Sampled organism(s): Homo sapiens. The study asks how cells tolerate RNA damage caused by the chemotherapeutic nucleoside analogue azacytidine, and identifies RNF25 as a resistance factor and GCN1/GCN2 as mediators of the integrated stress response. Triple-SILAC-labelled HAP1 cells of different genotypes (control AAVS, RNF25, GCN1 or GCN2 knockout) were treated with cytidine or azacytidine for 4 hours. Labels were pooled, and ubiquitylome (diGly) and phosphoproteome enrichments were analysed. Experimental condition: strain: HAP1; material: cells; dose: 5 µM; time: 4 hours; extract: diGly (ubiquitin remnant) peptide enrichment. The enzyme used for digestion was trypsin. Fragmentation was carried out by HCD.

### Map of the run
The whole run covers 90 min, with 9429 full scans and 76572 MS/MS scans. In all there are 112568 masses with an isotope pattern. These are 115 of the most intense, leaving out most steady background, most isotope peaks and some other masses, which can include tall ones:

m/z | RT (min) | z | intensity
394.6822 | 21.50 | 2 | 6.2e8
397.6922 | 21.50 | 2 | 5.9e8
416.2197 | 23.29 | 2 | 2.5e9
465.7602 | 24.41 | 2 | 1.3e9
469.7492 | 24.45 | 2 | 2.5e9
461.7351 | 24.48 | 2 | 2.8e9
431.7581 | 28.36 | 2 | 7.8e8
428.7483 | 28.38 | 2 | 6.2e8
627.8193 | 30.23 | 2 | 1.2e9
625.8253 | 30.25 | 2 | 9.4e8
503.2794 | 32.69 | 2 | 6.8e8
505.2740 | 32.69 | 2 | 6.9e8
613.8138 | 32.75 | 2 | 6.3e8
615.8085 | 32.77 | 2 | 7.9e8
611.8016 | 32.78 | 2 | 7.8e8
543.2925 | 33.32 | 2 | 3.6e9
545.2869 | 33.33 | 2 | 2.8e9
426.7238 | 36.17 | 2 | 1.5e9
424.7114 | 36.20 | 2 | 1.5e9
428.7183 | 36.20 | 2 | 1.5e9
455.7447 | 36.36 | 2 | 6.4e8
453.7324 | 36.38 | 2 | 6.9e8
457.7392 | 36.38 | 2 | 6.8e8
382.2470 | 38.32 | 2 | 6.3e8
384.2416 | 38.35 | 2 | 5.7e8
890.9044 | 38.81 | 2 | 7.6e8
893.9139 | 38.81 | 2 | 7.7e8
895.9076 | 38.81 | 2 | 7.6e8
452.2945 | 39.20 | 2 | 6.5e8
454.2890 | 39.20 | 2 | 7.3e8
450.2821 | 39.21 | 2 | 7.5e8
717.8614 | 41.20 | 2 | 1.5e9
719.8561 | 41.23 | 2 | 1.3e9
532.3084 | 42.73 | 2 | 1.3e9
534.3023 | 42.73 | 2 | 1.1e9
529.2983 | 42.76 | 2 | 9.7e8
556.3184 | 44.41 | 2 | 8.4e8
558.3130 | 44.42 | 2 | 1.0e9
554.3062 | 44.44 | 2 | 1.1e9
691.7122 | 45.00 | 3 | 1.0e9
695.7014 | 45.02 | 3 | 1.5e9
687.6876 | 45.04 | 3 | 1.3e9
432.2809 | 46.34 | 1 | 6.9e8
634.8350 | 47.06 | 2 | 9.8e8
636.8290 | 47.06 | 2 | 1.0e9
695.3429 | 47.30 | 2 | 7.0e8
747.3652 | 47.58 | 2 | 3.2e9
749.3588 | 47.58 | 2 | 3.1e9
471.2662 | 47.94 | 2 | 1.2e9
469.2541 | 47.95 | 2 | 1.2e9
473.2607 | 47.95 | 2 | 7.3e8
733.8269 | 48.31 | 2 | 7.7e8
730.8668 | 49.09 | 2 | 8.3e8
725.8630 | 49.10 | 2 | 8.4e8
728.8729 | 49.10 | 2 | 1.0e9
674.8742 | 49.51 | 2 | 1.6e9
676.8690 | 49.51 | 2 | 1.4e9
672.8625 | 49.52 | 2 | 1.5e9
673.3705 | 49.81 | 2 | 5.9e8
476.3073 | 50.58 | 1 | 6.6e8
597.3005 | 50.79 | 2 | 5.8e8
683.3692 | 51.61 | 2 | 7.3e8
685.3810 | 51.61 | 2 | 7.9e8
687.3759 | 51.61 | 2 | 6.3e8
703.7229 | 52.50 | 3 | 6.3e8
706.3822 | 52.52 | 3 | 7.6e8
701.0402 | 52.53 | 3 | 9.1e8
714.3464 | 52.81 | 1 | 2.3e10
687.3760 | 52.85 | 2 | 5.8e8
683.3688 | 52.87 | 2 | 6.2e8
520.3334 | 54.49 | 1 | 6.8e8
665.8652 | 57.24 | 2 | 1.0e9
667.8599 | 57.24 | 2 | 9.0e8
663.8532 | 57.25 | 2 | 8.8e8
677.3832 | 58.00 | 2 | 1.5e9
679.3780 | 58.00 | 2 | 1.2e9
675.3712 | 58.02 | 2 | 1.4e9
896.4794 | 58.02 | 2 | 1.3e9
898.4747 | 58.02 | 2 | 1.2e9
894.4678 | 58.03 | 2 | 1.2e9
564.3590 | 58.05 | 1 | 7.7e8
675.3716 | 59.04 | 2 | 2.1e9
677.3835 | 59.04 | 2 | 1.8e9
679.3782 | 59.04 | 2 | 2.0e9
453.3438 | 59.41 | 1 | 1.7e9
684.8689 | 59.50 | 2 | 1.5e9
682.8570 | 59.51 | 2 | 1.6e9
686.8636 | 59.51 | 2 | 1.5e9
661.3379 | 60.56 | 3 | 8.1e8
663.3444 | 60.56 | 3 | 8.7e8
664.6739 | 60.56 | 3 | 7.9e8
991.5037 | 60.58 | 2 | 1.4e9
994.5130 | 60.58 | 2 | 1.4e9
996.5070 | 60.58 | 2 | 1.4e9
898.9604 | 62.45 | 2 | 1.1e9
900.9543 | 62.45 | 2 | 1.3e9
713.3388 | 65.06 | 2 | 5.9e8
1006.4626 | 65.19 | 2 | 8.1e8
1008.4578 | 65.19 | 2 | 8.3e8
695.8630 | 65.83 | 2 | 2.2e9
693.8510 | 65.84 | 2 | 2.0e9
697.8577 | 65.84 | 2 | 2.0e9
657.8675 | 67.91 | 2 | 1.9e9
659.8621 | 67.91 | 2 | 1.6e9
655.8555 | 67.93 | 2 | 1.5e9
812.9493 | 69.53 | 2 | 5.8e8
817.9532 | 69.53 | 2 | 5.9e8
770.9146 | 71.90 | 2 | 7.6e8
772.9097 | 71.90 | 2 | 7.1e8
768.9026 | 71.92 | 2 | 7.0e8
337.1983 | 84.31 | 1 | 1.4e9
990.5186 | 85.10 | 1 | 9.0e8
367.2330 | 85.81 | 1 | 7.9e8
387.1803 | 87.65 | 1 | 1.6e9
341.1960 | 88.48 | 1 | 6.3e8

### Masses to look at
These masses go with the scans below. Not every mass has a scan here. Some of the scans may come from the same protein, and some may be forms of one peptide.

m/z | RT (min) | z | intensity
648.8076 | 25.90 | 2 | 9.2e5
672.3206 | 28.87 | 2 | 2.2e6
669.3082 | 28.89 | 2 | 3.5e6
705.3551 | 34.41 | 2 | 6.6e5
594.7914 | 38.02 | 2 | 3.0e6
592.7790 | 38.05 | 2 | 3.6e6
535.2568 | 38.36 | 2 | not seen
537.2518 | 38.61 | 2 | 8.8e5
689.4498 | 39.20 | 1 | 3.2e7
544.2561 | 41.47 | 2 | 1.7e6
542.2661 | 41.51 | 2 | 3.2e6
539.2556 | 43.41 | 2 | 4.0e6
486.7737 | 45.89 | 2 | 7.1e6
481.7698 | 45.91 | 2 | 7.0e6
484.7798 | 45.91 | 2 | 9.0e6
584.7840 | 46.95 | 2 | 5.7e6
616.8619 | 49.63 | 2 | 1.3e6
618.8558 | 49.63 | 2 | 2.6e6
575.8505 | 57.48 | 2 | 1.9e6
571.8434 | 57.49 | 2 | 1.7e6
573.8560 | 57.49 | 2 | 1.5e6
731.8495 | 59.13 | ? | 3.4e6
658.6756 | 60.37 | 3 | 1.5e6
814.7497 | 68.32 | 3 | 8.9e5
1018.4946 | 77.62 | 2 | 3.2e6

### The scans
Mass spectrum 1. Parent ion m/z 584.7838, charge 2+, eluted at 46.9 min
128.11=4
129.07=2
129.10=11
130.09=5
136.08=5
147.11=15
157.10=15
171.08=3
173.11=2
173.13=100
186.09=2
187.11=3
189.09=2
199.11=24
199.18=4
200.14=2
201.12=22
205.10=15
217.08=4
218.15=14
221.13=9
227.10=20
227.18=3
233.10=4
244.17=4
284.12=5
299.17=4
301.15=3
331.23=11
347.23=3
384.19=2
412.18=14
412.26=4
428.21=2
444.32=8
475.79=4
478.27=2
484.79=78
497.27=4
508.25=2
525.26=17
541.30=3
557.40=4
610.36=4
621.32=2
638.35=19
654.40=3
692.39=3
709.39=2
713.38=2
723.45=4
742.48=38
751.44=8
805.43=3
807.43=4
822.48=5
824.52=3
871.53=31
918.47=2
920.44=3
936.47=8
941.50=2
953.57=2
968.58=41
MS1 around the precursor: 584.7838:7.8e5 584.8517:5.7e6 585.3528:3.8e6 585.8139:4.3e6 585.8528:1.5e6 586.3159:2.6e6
Possible identities:
1) TMEDTLMTVK (90%)
Source protein: Arfaptin-2 (ARFIP2, P53365)
Marked peaks: 129.10 (y1-H2O+), 130.09 (y1-NH3+), 147.11 (y1+), 205.10 (a2+), 233.10 (b2+), 347.23 (y3+), 478.27 (y4+), 807.43 (y7+), 918.47 (y8-H2O+), 936.47 (y8+)
Probably co-isolated: TVPEGQIILAK, charge 2, m/z 584.85; its peaks: 201.12 (b2+), 218.15 (y2+), 331.23 (y3+), 444.32 (y4+), 557.40 (y5+), 742.48 (y7+), 871.53 (y8+), 968.58 (y9+)

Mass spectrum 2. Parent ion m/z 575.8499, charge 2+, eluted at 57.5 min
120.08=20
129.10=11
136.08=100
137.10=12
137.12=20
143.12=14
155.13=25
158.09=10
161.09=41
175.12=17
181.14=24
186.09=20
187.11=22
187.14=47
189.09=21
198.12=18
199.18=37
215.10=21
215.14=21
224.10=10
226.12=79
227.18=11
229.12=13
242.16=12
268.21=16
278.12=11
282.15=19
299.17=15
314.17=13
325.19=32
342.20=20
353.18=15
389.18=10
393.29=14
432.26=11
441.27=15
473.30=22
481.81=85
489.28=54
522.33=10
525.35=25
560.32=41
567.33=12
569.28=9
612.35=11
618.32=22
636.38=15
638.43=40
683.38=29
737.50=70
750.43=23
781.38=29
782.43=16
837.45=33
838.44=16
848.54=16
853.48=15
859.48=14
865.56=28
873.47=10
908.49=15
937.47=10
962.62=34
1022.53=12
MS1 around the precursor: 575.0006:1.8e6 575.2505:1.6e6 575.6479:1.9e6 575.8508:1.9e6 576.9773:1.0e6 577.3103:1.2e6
Possible identities:
1) TSPQVLGSILK[Label:13C(6)15N(2)] (99%)
Source protein: FMR1-interacting protein NUFIP2 (NUFIP2, Q7Z417)
Marked peaks: 137.12 (y1-H2O+), 155.13 (y1+), 161.09 (a2+), 189.09 (b2+), 268.21 (y2+), 325.19 (PQV internal), 473.30 (y9-NH3++), 481.81 (y9++), 525.35 (y5+), 638.43 (y6+), 737.50 (y7+), 848.54 (y8-NH3+), 865.56 (y8+), 962.62 (y9+)

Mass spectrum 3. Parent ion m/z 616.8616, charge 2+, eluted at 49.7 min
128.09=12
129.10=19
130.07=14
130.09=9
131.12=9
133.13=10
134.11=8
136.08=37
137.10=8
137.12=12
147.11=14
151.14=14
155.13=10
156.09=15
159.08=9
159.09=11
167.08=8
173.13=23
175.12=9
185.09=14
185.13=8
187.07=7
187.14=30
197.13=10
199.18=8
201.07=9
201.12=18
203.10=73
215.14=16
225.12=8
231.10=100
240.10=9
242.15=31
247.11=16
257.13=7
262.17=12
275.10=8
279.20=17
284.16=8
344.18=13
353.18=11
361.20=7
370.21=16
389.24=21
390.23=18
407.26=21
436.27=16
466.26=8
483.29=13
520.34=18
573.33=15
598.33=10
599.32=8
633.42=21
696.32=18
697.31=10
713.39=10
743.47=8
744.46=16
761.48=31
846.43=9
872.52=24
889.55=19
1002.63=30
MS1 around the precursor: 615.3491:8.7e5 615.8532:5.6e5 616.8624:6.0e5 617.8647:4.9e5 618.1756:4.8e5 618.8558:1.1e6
Possible identities:
1) TELQQLIQQK[Label:2H(4)] (99%)
Source protein: Phosphoinositide 3-kinase regulatory subunit 4 (PIK3R4, Q99570)
Marked peaks: 133.13 (y1-H2O+), 134.11 (y1-NH3+), 151.14 (y1+), 203.10 (a2+), 231.10 (b2+), 242.15 (LQ internal), 257.13 (QQ internal), 262.17 (y2-NH3+), 279.20 (y2+), 344.18 (b3+), 370.21 (LQQ internal), 389.24 (y3-H2O+), 390.23 (y3-NH3+), 407.26 (y3+), 483.29 (LQQL internal), 520.34 (y4+), 633.42 (y5+), 713.39 (b6+), 744.46 (y6-NH3+), 761.48 (y6+), 872.52 (y7-NH3+), 889.55 (y7+), 1002.63 (y8+)

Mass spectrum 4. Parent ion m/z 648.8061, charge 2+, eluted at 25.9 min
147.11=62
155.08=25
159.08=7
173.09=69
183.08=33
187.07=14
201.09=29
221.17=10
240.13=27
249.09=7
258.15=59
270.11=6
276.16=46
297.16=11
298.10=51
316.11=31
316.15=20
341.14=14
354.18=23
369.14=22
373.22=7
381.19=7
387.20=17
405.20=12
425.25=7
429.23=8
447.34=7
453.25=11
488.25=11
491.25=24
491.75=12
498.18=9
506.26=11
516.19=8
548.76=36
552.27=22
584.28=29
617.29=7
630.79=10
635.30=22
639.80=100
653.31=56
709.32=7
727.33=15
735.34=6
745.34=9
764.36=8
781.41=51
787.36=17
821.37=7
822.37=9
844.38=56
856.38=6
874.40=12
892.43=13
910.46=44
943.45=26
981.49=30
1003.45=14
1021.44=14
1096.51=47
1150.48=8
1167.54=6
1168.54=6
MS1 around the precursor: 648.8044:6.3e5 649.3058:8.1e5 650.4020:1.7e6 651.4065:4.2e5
Possible identities:
1) [Gln->pyro-Glu]-QK[GG]VGPSDDTPR (90%)
Source protein: Phosphoinositide 3-kinase regulatory subunit 4 (PIK3R4, Q99570)
Marked peaks: 354.18 (b2+), 373.22 (y3+), 405.20 (b7++), 425.25 (a3+), 453.25 (b3+), 516.19 (PSDDT internal), 787.36 (y7+), 844.38 (y8+), 943.45 (y9+)

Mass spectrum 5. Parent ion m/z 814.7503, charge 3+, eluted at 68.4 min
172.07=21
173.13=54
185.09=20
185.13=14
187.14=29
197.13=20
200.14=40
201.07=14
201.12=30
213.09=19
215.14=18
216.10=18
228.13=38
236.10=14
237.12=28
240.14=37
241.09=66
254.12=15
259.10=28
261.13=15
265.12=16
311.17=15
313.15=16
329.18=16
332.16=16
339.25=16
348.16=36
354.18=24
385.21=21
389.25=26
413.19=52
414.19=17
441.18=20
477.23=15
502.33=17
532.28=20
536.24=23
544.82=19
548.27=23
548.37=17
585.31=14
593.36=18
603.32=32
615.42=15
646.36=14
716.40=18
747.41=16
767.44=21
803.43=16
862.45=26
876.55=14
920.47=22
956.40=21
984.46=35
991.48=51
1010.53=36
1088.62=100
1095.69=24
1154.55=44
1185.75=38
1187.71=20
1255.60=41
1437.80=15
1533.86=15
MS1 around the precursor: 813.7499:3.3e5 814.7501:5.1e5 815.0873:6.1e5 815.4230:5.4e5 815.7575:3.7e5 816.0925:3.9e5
Possible identities:
1) NGSLPDC[+125.0477]PPPEDPAIAQLLKK[+114.0429] (50%)
2) NGSLPDC[+125.0477]PPPEDPAIAQLLK[+114.0429]K (35%)
The doubt is over which residue is modified.
Source protein: Phosphoinositide 3-kinase regulatory subunit 4 (PIK3R4, Q99570)
Marked peaks under the best match: 172.07 (b2+), 241.09 (b3-H2O+), 259.10 (b3+), 354.18 (b4-H2O+), 389.25 (y2+), 502.33 (y3+), 615.42 (y4+), 767.44 (y13++), 1095.69 (y9+), 1533.86 (y13+)

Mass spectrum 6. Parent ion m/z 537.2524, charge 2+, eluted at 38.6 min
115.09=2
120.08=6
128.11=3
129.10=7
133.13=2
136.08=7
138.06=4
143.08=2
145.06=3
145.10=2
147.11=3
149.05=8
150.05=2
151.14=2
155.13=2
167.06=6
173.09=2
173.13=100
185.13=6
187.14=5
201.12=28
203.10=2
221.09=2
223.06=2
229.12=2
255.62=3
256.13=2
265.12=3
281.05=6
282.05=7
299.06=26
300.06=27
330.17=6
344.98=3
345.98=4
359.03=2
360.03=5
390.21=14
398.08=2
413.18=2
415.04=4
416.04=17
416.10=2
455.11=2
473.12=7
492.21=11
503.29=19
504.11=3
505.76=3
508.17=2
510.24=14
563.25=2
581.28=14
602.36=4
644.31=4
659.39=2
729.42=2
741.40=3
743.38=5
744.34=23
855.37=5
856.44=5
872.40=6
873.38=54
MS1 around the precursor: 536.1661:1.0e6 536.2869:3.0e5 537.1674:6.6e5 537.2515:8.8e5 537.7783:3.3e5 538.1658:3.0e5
Possible identities:
1) TVEYAPC[+125.0477]R[+10.0083] (90%)
Source protein: Integrin alpha-V (ITGAV, P06756)
Marked peaks: 136.08 (imm Y), 173.13 (a2+), 185.13 (y1+), 201.12 (b2+), 229.12 (VE internal), 330.17 (b3+), 413.18 (y2+), 510.24 (y3+), 581.28 (y4+), 744.34 (y5+), 855.37 (y6-H2O+), 873.38 (y6+)

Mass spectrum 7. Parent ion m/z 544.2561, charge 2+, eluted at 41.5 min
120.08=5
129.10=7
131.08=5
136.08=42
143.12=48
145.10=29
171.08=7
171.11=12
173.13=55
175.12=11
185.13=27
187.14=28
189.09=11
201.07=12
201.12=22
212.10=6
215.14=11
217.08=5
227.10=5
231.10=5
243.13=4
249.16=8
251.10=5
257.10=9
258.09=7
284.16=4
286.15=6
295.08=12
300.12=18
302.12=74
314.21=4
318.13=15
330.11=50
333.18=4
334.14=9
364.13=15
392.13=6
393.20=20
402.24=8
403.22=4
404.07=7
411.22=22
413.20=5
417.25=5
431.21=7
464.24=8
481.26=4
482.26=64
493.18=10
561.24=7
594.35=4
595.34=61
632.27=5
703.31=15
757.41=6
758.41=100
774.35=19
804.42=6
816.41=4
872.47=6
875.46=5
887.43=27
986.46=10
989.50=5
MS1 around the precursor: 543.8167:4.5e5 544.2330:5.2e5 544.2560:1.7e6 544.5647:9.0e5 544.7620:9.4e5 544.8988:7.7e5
Possible identities:
1) TC[+125.0477]YIAPER[+10.0083] (90%)
Source protein: Phosphoinositide 3-kinase regulatory subunit 4 (PIK3R4, Q99570)
Marked peaks: 136.08 (imm Y), 185.13 (y1+), 227.10 (PE internal), 302.12 (a2+), 330.11 (b2+), 364.13 (C[+125.0477]Y-CO internal), 392.13 (C[+125.0477]Y internal), 411.22 (y3+), 482.26 (y4+), 493.18 (b3+), 595.34 (y5+), 758.41 (y6+), 774.35 (b6+), 986.46 (y7+)

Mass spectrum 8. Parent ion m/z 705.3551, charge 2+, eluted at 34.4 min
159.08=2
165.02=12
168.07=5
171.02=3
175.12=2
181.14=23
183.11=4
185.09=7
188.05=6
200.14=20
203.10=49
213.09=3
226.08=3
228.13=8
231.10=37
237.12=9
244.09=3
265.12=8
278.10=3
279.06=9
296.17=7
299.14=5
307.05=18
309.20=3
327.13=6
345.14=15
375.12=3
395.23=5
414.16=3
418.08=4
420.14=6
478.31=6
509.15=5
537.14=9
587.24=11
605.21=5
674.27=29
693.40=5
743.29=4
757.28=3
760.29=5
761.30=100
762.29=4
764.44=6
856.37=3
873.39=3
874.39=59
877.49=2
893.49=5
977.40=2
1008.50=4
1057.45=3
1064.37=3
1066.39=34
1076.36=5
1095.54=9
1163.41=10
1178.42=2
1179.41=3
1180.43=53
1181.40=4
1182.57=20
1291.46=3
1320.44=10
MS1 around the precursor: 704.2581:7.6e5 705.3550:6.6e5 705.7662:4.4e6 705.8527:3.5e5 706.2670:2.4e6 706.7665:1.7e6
Possible identities:
1) NLSSDEATNPISR[Label:13C(6)] (90%)
Source protein: FMR1-interacting protein NUFIP2 (NUFIP2, Q7Z417)
Marked peaks: 181.14 (y1+), 200.14 (a2+), 228.13 (b2+), 478.31 (y4+), 693.40 (y6+), 764.44 (y7+), 893.49 (y8+), 1008.50 (y9+), 1095.54 (y10+), 1182.57 (y11+)

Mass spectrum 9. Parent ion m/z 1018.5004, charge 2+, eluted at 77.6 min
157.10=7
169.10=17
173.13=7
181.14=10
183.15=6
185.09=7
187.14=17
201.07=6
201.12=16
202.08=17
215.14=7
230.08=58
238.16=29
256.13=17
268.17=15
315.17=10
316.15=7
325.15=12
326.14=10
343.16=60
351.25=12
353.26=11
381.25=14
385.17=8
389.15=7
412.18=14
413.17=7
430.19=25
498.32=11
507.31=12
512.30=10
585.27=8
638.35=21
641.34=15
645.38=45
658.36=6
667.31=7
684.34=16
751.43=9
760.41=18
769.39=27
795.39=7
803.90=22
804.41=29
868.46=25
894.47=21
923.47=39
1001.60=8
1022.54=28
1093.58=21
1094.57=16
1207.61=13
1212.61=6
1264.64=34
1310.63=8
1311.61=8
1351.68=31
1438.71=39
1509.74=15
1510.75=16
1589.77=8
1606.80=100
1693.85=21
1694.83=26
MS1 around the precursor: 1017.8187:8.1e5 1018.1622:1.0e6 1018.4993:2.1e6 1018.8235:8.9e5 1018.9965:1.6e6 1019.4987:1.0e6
Possible identities:
1) NDLSPASSGNAVYDFFIGR[Label:13C(6)] (99%)
Source protein: Delta(14)-sterol reductase LBR (LBR, Q14739)
Marked peaks: 157.10 (SP-CO internal), 169.10 (PA internal), 173.13 (LS-CO internal), 181.14 (y1+), 185.09 (SP internal), 201.12 (LS internal), 202.08 (a2+), 230.08 (b2+), 238.16 (y2+), 256.13 (SPA internal), 315.17 (a3+), 316.15 (DLS internal), 325.15 (b3-H2O+), 326.14 (b3-NH3+), 343.16 (b3+), 351.25 (y3+), 412.18 (b4-H2O+), 413.17 (b4-NH3+), 430.19 (b4+), 498.32 (y4+), 645.38 (y5+), 667.31 (b7-H2O+), 760.41 (y6+), 795.39 (y15-NH3++), 803.90 (y15++), 804.41 (y15++ iso1), 923.47 (y7+), 1022.54 (y8+), 1093.58 (y9+), 1207.61 (y10+), 1264.64 (y11+), 1351.68 (y12+), 1438.71 (y13+), 1509.74 (y14+), 1510.75 (y14+ iso1), 1589.77 (y15-NH3+), 1606.80 (y15+), 1693.85 (y16+)

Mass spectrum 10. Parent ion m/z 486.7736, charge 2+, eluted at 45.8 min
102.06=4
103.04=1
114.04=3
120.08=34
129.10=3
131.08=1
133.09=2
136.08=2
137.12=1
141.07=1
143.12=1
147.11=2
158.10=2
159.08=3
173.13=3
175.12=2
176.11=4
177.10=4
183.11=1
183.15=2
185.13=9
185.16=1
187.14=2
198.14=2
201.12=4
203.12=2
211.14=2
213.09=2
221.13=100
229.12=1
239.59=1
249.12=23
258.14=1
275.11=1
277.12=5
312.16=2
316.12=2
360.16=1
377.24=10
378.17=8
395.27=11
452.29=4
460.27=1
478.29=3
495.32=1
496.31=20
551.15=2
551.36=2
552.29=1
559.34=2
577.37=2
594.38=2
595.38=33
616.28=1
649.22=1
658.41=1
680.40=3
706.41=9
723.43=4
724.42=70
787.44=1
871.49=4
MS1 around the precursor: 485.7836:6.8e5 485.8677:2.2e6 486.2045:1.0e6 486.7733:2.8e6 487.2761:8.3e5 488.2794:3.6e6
Possible identities:
1) TFEVTPIR[Label:13C(6)15N(4)] (99%)
Source protein: Delta(14)-sterol reductase LBR (LBR, Q14739)
Marked peaks: 102.06 (imm E), 120.08 (imm F), 173.13 (VT-CO internal), 183.11 (VT-H2O internal), 183.15 (PI-CO internal), 185.13 (y1+), 201.12 (VT internal), 211.14 (PI internal), 221.13 (a2+), 229.12 (EV internal), 249.12 (b2+), 277.12 (FE internal), 360.16 (b3-H2O+), 378.17 (b3+), 395.27 (y3+), 496.31 (y4+), 577.37 (y5-H2O+), 595.38 (y5+), 706.41 (y6-H2O+), 724.42 (y6+), 871.49 (y7+)

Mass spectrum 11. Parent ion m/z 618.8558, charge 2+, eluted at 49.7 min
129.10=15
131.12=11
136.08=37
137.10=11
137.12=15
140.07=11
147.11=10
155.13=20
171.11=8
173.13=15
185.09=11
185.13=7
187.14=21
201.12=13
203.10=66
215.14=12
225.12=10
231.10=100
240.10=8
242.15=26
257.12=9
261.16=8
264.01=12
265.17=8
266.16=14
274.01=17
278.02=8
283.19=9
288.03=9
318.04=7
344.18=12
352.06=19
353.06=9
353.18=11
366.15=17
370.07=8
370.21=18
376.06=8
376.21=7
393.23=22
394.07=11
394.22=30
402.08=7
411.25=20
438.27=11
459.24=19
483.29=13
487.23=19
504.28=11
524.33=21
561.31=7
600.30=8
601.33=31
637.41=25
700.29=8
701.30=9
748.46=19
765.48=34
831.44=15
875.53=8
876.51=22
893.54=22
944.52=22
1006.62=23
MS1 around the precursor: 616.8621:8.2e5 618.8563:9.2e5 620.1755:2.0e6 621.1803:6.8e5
Against scan 3, the neutral mass is about 3.99 Da heavier. Recurring here: scan 3's b2+ and b3+. Shifted by that mass: that scan's y1+ to 155.13, y2+ to 283.19, y3+ to 411.25, y4+ to 524.33, y5+ to 637.41.
Possible identities:
1) TELQQLIQQK[Label:13C(6)15N(2)] (99%)
Source protein: Phosphoinositide 3-kinase regulatory subunit 4 (PIK3R4, Q99570)
Marked peaks: 137.12 (y1-H2O+), 155.13 (y1+), 203.10 (a2+), 231.10 (b2+), 242.15 (LQ internal), 257.12 (QQ internal), 265.17 (y2-H2O+), 266.16 (y2-NH3+), 283.19 (y2+), 344.18 (b3+), 370.21 (LQQ internal), 393.23 (y3-H2O+), 394.22 (y3-NH3+), 411.25 (y3+), 483.29 (LQQL internal), 524.33 (y4+), 600.30 (b5+), 637.41 (y5+), 748.46 (y6-NH3+), 765.48 (y6+), 876.51 (y7-NH3+), 893.54 (y7+), 1006.62 (y8+)

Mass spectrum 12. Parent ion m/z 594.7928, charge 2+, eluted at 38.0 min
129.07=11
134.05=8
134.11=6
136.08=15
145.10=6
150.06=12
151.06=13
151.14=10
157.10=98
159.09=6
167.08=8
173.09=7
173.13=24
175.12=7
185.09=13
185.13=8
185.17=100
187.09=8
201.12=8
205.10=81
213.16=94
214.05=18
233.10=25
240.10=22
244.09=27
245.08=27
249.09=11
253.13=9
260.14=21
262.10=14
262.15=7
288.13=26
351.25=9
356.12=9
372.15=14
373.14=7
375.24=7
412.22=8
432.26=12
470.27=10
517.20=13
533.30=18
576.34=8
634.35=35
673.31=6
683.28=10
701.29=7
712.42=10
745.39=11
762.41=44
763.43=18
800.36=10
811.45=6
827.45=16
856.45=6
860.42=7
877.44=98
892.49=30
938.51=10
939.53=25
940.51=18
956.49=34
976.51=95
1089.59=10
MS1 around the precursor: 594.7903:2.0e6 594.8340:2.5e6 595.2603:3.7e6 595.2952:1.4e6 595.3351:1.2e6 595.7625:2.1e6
Against scan 1, the neutral mass is about 20.02 Da heavier. Recurring here: that scan's b2+. Moved by the same mass: that scan's y7+ to 827.45, y8+ to 956.49.
Possible identities:
1) TMEDTLM[Oxidation]TVK[Label:2H(4)] (70%)
Source protein: Arfaptin-2 (ARFIP2, P53365), if the peptide is right
Marked peaks: 134.11 (y1-NH3+), 151.14 (y1+), 205.10 (a2+), 233.10 (b2+), 351.25 (y3+), 712.42 (y6+), 827.45 (y7+), 892.49 (y8-CH4SO+), 956.49 (y8+)

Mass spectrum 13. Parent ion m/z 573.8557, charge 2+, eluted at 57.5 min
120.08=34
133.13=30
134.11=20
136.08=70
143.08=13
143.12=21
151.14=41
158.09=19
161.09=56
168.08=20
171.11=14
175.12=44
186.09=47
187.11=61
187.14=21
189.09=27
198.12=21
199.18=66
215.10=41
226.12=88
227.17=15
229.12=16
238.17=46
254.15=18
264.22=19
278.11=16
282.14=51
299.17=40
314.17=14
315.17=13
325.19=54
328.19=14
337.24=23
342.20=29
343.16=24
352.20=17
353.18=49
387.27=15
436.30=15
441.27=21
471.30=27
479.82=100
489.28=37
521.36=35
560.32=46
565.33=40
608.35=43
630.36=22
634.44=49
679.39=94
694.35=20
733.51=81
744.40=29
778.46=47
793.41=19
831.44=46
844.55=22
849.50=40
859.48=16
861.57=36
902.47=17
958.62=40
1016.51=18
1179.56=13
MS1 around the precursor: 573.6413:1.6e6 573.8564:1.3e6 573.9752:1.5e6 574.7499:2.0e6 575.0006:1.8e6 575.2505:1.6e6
Against scan 2, this peptide measures about 3.99 Da lighter. Shared peaks include scan 2's b2+. Moved by the same mass: that scan's y1+ to 151.14, y2+ to 264.22, y5+ to 521.36, y6+ to 634.44, y7+ to 733.51.
Possible identities:
1) TSPQVLGSILK[Label:2H(4)] (99%)
Source protein: FMR1-interacting protein NUFIP2 (NUFIP2, Q7Z417)
Marked peaks: 133.13 (y1-H2O+), 134.11 (y1-NH3+), 151.14 (y1+), 161.09 (a2+), 189.09 (b2+), 264.22 (y2+), 325.19 (PQV internal), 471.30 (y9-NH3++), 479.82 (y9++), 521.36 (y5+), 634.44 (y6+), 733.51 (y7+), 844.55 (y8-NH3+), 861.57 (y8+), 958.62 (y9+)

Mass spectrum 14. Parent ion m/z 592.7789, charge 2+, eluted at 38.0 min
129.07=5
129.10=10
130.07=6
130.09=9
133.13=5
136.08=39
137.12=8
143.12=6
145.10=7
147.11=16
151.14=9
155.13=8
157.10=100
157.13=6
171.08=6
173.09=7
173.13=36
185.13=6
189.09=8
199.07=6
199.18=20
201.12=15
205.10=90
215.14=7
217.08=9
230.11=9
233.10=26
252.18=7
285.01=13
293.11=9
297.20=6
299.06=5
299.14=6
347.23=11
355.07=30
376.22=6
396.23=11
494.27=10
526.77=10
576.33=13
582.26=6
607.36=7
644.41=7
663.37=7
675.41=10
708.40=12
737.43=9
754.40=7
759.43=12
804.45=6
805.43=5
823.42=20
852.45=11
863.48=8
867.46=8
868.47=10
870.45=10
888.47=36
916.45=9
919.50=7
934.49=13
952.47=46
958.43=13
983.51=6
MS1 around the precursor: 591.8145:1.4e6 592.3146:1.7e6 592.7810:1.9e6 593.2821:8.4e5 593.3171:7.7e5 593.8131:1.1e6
Against scan 1, the neutral mass is about 15.99 Da heavier. The peaks in common include scan 1's b2+, y1+ and y3+. Moved by the same mass: scan 1's y4+ to 494.27, y7+ to 823.42, y8+ to 952.47.
Possible identities:
1) TMEDTLM[Oxidation]TVK (99%)
Source protein: Arfaptin-2 (ARFIP2, P53365)
Marked peaks: 129.10 (y1-H2O+), 130.09 (y1-NH3+), 147.11 (y1+), 205.10 (a2+), 233.10 (b2+), 347.23 (y3+), 494.27 (y4+), 708.40 (y6+), 759.43 (y7-CH4SO+), 823.42 (y7+), 888.47 (y8-CH4SO+), 952.47 (y8+)

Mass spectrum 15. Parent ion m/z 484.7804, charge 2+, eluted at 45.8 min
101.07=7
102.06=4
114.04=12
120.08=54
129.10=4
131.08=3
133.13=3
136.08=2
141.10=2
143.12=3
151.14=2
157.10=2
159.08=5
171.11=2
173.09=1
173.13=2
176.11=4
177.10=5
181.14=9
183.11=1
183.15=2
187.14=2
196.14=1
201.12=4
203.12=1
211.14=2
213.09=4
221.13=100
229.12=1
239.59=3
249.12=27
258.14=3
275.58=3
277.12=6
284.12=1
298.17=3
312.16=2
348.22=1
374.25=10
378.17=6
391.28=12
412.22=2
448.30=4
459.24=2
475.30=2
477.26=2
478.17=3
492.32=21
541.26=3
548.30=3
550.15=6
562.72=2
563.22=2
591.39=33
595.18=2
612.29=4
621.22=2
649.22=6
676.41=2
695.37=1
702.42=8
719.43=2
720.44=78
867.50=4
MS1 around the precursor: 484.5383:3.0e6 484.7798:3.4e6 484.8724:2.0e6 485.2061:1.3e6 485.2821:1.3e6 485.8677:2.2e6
Against scan 10, the neutral mass is about 3.99 Da lighter. Recurring here: that scan's b2+ and b3+. Moved by the same mass: scan 10's y1+ to 181.14, y3+ to 391.28, y4+ to 492.32, y5+ to 591.39, y6+ to 720.44.
Possible identities:
1) TFEVTPIR[Label:13C(6)] (99%)
Source protein: Delta(14)-sterol reductase LBR (LBR, Q14739)
Marked peaks: 102.06 (imm E), 120.08 (imm F), 173.13 (VT-CO internal), 181.14 (y1+), 183.11 (VT-H2O internal), 183.15 (PI-CO internal), 201.12 (VT internal), 211.14 (PI internal), 221.13 (a2+), 229.12 (EV internal), 249.12 (b2+), 277.12 (FE internal), 374.25 (y3-NH3+), 378.17 (b3+), 391.28 (y3+), 475.30 (y4-NH3+), 492.32 (y4+), 591.39 (y5+), 702.42 (y6-H2O+), 720.44 (y6+), 867.50 (y7+)

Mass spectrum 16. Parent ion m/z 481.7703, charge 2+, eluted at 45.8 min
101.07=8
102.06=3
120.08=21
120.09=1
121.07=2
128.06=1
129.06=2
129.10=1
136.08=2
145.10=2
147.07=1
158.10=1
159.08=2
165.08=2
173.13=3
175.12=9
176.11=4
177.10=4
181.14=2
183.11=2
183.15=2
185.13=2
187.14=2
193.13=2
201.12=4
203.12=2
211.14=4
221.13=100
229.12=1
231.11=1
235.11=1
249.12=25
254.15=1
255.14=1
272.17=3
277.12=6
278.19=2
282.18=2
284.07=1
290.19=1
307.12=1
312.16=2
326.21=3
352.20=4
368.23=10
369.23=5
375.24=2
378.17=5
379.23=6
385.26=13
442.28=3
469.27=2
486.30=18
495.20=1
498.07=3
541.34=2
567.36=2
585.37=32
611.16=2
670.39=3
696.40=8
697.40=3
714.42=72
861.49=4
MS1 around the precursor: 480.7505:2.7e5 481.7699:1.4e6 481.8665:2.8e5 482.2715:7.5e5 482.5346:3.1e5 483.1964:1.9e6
Compared with scan 15, the neutral mass is about 6.02 Da lighter. Shared peaks include scan 15's b2+ and b3+. Shifted by that mass: scan 15's y1+ to 175.12, y3+ to 385.26, y4+ to 486.30, y5+ to 585.37, y6+ to 714.42.
Possible identities:
1) TFEVTPIR (99%)
Source protein: Delta(14)-sterol reductase LBR (LBR, Q14739)
Marked peaks: 102.06 (imm E), 120.08 (imm F), 158.10 (y1-NH3+), 173.13 (VT-CO internal), 175.12 (y1+), 183.11 (VT-H2O internal), 183.15 (PI-CO internal), 201.12 (VT internal), 211.14 (PI internal), 221.13 (a2+), 229.12 (EV internal), 231.11 (b2-H2O+), 249.12 (b2+), 277.12 (FE internal), 368.23 (y3-NH3+), 378.17 (b3+), 385.26 (y3+), 469.27 (y4-NH3+), 486.30 (y4+), 567.36 (y5-H2O+), 585.37 (y5+), 696.40 (y6-H2O+), 714.42 (y6+), 861.49 (y7+)

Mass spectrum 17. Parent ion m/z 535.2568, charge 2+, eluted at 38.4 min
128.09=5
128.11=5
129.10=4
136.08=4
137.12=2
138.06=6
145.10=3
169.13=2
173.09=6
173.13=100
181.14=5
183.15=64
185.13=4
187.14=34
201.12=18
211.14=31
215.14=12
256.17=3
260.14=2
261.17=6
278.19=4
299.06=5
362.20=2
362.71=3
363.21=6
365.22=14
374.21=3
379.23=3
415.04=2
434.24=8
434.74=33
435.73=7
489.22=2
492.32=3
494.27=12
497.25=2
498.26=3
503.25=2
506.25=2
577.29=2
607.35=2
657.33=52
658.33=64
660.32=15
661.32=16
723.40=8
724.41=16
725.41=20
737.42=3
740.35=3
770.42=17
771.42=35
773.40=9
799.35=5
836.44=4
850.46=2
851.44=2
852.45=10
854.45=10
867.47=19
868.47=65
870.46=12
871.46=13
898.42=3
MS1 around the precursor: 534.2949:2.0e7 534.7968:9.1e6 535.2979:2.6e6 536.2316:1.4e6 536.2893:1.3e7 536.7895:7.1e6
Compared with scan 6, the neutral mass is about 3.99 Da lighter. Shared peaks include that scan's b2+. Moved by the same mass: scan 6's y1+ to 181.14, y3+ to 506.25, y4+ to 577.29, y5+ to 740.35.
Possible identities:
1) TVEYAPC[+125.0477]R[+6.0201] (65%)
Source protein: Integrin alpha-V (ITGAV, P06756), if the peptide is right
Marked peaks: 136.08 (imm Y), 173.13 (a2+), 181.14 (y1+), 201.12 (b2+), 489.22 (y3-NH3+), 506.25 (y3+), 577.29 (y4+), 661.32 (b6+), 740.35 (y5+)

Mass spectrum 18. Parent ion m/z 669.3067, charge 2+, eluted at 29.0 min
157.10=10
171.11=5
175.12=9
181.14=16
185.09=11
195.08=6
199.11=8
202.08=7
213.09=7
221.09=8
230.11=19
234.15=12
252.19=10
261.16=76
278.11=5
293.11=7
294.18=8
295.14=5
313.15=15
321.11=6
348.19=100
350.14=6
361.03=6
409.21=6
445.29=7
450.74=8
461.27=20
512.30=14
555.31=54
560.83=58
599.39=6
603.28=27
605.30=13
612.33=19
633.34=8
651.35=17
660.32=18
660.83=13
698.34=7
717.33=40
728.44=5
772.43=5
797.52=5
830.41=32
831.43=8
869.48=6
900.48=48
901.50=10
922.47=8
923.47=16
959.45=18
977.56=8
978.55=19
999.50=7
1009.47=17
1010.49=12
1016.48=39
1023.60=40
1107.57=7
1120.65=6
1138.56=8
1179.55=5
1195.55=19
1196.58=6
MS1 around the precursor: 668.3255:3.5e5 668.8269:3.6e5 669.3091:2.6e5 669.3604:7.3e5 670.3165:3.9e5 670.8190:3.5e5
Possible identities:
1) TGYGELNGNAGER (99%)
Source protein: FMR1-interacting protein NUFIP2 (NUFIP2, Q7Z417)
Marked peaks: 175.12 (y1+), 603.28 (y6+), 717.33 (y7+), 830.41 (y8+), 959.45 (y9+), 1016.48 (y10+), 1179.55 (y11+)

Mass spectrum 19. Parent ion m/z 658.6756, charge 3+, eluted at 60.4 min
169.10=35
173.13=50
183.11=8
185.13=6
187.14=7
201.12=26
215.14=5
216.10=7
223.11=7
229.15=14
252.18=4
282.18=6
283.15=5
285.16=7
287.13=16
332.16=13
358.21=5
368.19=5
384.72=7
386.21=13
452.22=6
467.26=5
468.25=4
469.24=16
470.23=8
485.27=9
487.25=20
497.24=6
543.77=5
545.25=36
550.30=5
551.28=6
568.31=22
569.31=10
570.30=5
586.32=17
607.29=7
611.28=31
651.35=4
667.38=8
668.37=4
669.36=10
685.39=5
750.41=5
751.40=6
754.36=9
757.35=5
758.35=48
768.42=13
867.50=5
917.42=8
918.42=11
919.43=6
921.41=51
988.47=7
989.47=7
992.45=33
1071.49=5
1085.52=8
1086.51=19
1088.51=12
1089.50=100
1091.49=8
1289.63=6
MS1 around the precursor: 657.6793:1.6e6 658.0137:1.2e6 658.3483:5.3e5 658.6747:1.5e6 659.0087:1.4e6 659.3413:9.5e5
Possible identities:
1) EISLKNLSSDEATNPISR (60%)
Source protein: FMR1-interacting protein NUFIP2 (NUFIP2, Q7Z417), if the peptide is right
Marked peaks: 215.14 (a2+), 358.21 (y3-NH3+), 545.25 (y10++), 568.31 (y5-H2O+), 586.32 (y5+), 669.36 (y6-H2O+), 1071.49 (y10-H2O+), 1089.50 (y10+), 1289.63 (y12+)

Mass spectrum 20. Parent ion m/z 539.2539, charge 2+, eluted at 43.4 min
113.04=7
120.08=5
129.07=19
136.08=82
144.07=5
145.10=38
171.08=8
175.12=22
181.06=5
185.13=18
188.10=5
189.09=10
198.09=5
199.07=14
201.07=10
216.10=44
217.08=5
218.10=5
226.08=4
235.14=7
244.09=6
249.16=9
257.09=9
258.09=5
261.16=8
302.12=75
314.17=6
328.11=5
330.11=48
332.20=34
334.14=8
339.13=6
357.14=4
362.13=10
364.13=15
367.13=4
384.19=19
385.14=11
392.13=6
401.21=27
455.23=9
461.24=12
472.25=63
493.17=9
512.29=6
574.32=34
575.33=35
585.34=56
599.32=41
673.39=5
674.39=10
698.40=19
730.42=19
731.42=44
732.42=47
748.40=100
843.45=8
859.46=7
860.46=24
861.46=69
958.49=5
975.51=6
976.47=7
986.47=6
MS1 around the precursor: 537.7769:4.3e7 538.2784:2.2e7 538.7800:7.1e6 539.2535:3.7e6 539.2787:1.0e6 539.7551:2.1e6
Relative to scan 7, the neutral mass is about 10.00 Da lighter. Recurring here: that scan's b2+ and b3+. Moved by the same mass: scan 7's y1+ to 175.12, y3+ to 401.21, y4+ to 472.25, y5+ to 585.34, y6+ to 748.40.
Possible identities:
1) TC[+125.0477]YIAPER (90%)
Source protein: Phosphoinositide 3-kinase regulatory subunit 4 (PIK3R4, Q99570)
Marked peaks: 136.08 (imm Y), 175.12 (y1+), 185.13 (IA internal), 302.12 (a2+), 330.11 (b2+), 364.13 (C[+125.0477]Y-CO internal), 384.19 (y3-NH3+), 392.13 (C[+125.0477]Y internal), 401.21 (y3+), 455.23 (y4-NH3+), 472.25 (y4+), 493.17 (b3+), 585.34 (y5+), 748.40 (y6+)

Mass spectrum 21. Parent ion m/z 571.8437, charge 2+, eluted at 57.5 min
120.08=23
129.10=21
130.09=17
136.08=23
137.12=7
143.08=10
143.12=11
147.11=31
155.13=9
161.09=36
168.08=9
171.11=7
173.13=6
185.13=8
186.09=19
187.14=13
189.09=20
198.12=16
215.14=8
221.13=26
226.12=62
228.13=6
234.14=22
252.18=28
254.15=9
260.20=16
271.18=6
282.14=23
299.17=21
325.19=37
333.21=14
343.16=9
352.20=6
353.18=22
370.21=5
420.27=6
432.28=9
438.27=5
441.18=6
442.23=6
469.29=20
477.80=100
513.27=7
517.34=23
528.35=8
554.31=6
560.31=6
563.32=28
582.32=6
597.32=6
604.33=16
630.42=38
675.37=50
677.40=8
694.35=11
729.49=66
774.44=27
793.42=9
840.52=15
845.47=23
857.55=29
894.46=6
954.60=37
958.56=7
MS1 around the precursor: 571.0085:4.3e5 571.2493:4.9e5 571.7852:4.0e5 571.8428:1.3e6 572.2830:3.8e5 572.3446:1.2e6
Against scan 13, the neutral mass is about 4.02 Da lighter. Recurring here: scan 13's b2+. Shifted by that mass: scan 13's y1+ to 147.11, y2+ to 260.20, y5+ to 517.34, y6+ to 630.42, y7+ to 729.49.
Possible identities:
1) TSPQVLGSILK (99%)
Source protein: FMR1-interacting protein NUFIP2 (NUFIP2, Q7Z417)
Marked peaks: 129.10 (y1-H2O+), 130.09 (y1-NH3+), 147.11 (y1+), 161.09 (a2+), 189.09 (b2+), 260.20 (y2+), 325.19 (PQV internal), 420.27 (y8-H2O++), 438.27 (PQVL internal), 469.29 (y9-NH3++), 477.80 (y9++), 513.27 (b5+), 517.34 (y5+), 582.32 (PQVLGS internal), 630.42 (y6+), 729.49 (y7+), 840.52 (y8-NH3+), 857.55 (y8+), 954.60 (y9+)

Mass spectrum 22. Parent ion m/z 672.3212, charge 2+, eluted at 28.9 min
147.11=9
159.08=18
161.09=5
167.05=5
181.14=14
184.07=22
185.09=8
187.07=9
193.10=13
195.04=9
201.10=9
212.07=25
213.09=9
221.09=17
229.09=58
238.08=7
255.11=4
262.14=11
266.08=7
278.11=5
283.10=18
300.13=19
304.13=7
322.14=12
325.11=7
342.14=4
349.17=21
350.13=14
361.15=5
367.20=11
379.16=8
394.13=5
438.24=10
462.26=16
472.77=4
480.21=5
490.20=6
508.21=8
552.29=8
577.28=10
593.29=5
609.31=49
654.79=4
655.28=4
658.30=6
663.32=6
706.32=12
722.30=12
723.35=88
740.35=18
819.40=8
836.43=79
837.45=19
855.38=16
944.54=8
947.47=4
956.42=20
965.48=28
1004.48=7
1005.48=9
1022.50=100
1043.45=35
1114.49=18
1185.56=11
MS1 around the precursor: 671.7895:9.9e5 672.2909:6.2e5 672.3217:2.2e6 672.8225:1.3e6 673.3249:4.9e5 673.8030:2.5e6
Relative to scan 18, the neutral mass is about 6.03 Da heavier. Shifted by that mass: that scan's y6+ to 609.31, y7+ to 723.35, y8+ to 836.43, y9+ to 965.48, y10+ to 1022.50.
Possible identities:
1) TGYGELNGNAGER[Label:13C(6)] (99%)
Source protein: FMR1-interacting protein NUFIP2 (NUFIP2, Q7Z417)
Marked peaks: 159.08 (b2+), 181.14 (y1+), 187.07 (GE internal), 193.10 (GY-CO internal), 221.09 (GY internal), 278.11 (GYG internal), 304.13 (b3-H2O+), 322.14 (b3+), 361.15 (b4-H2O+), 367.20 (y3+), 379.16 (b4+), 438.24 (y4+), 480.21 (a5+), 490.20 (b5-H2O+), 508.21 (b5+), 552.29 (y5+), 609.31 (y6+), 663.32 (p-H2O++), 706.32 (y7-NH3+), 723.35 (y7+), 819.40 (y8-NH3+), 836.43 (y8+), 947.47 (y9-H2O+), 965.48 (y9+), 1004.48 (y10-H2O+), 1005.48 (y10-NH3+), 1022.50 (y10+), 1185.56 (y11+)

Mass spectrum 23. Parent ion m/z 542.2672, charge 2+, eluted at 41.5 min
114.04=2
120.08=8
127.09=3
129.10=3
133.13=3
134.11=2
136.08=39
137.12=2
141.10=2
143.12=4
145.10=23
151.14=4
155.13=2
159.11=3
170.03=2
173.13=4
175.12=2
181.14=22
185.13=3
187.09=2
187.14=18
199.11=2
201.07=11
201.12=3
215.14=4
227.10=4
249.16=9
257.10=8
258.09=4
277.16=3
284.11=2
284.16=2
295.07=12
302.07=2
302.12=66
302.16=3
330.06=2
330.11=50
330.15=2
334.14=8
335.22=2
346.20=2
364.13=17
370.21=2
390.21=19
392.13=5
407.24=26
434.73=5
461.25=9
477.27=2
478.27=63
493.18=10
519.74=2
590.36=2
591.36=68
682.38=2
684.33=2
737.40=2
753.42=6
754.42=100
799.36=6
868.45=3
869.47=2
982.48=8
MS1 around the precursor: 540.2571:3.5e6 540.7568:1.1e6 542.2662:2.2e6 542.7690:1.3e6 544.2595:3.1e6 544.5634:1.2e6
Relative to scan 20, the neutral mass is about 6.03 Da heavier. Shared peaks include scan 20's b2+ and b3+. Moved by the same mass: scan 20's y3+ to 407.24, y4+ to 478.27, y5+ to 591.36, y6+ to 754.42.
Possible identities:
1) TC[+125.0477]YIAPER[+6.0201] (90%)
Source protein: Phosphoinositide 3-kinase regulatory subunit 4 (PIK3R4, Q99570)
Marked peaks: 136.08 (imm Y), 181.14 (y1+), 185.13 (IA internal), 199.11 (PE-CO internal), 227.10 (PE internal), 249.16 (YI-CO internal), 277.16 (YI internal), 302.12 (a2+), 330.11 (b2+), 364.13 (C[+125.0477]Y-CO internal), 390.21 (y3-NH3+), 392.13 (C[+125.0477]Y internal), 407.24 (y3+), 461.25 (y4-NH3+), 478.27 (y4+), 493.18 (b3+), 591.36 (y5+), 737.40 (y6-NH3+), 754.42 (y6+), 982.48 (y7+)

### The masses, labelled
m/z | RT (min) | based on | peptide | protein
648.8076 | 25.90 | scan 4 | [Gln->pyro-Glu]-QK[GG]VGPSDDTPR | PIK3R4
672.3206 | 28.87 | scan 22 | TGYGELNGNAGER[Label:13C(6)] | NUFIP2
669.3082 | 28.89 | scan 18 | TGYGELNGNAGER | NUFIP2
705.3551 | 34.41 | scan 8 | NLSSDEATNPISR[Label:13C(6)] | NUFIP2
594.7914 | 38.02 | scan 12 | TMEDTLM[Oxidation]TVK[Label:2H(4)] (uncertain) | ARFIP2, if the peptide is right
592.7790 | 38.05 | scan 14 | TMEDTLM[Oxidation]TVK | ARFIP2
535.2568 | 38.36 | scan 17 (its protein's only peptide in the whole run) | TVEYAPC[+125.0477]R[+6.0201] (uncertain) | ITGAV, if the peptide is right (rests on one peptide)
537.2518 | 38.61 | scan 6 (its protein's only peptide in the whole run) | TVEYAPC[+125.0477]R[+10.0083] | ITGAV (rests on one peptide)
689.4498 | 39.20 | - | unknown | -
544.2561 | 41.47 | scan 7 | TC[+125.0477]YIAPER[+10.0083] | PIK3R4
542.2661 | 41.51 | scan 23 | TC[+125.0477]YIAPER[+6.0201] | PIK3R4
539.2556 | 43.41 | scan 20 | TC[+125.0477]YIAPER | PIK3R4
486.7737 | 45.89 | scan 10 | TFEVTPIR[Label:13C(6)15N(4)] | LBR
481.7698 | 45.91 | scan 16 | TFEVTPIR | LBR
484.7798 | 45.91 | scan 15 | TFEVTPIR[Label:13C(6)] | LBR
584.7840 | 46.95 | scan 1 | TMEDTLMTVK | ARFIP2
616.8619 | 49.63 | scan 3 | TELQQLIQQK[Label:2H(4)] | PIK3R4
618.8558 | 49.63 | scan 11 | TELQQLIQQK[Label:13C(6)15N(2)] | PIK3R4
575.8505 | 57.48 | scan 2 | TSPQVLGSILK[Label:13C(6)15N(2)] | NUFIP2
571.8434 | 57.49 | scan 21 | TSPQVLGSILK | NUFIP2
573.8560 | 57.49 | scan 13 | TSPQVLGSILK[Label:2H(4)] | NUFIP2
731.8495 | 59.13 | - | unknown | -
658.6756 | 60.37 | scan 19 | EISLKNLSSDEATNPISR (uncertain) | NUFIP2, if the peptide is right
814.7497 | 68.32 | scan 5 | NGSLPDC[+125.0477]PPPEDPAIAQLLKK[+114.0429] (site uncertain) | PIK3R4
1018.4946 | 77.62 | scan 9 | NDLSPASSGNAVYDFFIGR[Label:13C(6)] | LBR

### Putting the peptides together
- Scans 2, 8, 13, 18, 21 and 22: 3 peptides of FMR1-interacting protein NUFIP2 (NUFIP2, Q7Z417). These scans cover residues 92-104, 110-122 and 571-581 of its 695 residues. Scan 19 may belong here too.
- Scans 3, 4, 5, 7, 11, 20 and 23: 4 peptides of Phosphoinositide 3-kinase regulatory subunit 4 (PIK3R4, Q99570). These scans cover residues 194-201, 753-773, 942-951 and 1308-1318 of its 1358 residues.
- Scans 9, 10, 15 and 16: 2 peptides of Delta(14)-sterol reductase LBR (LBR, Q14739). These scans cover residues 196-203 and 354-372 of its 615 residues.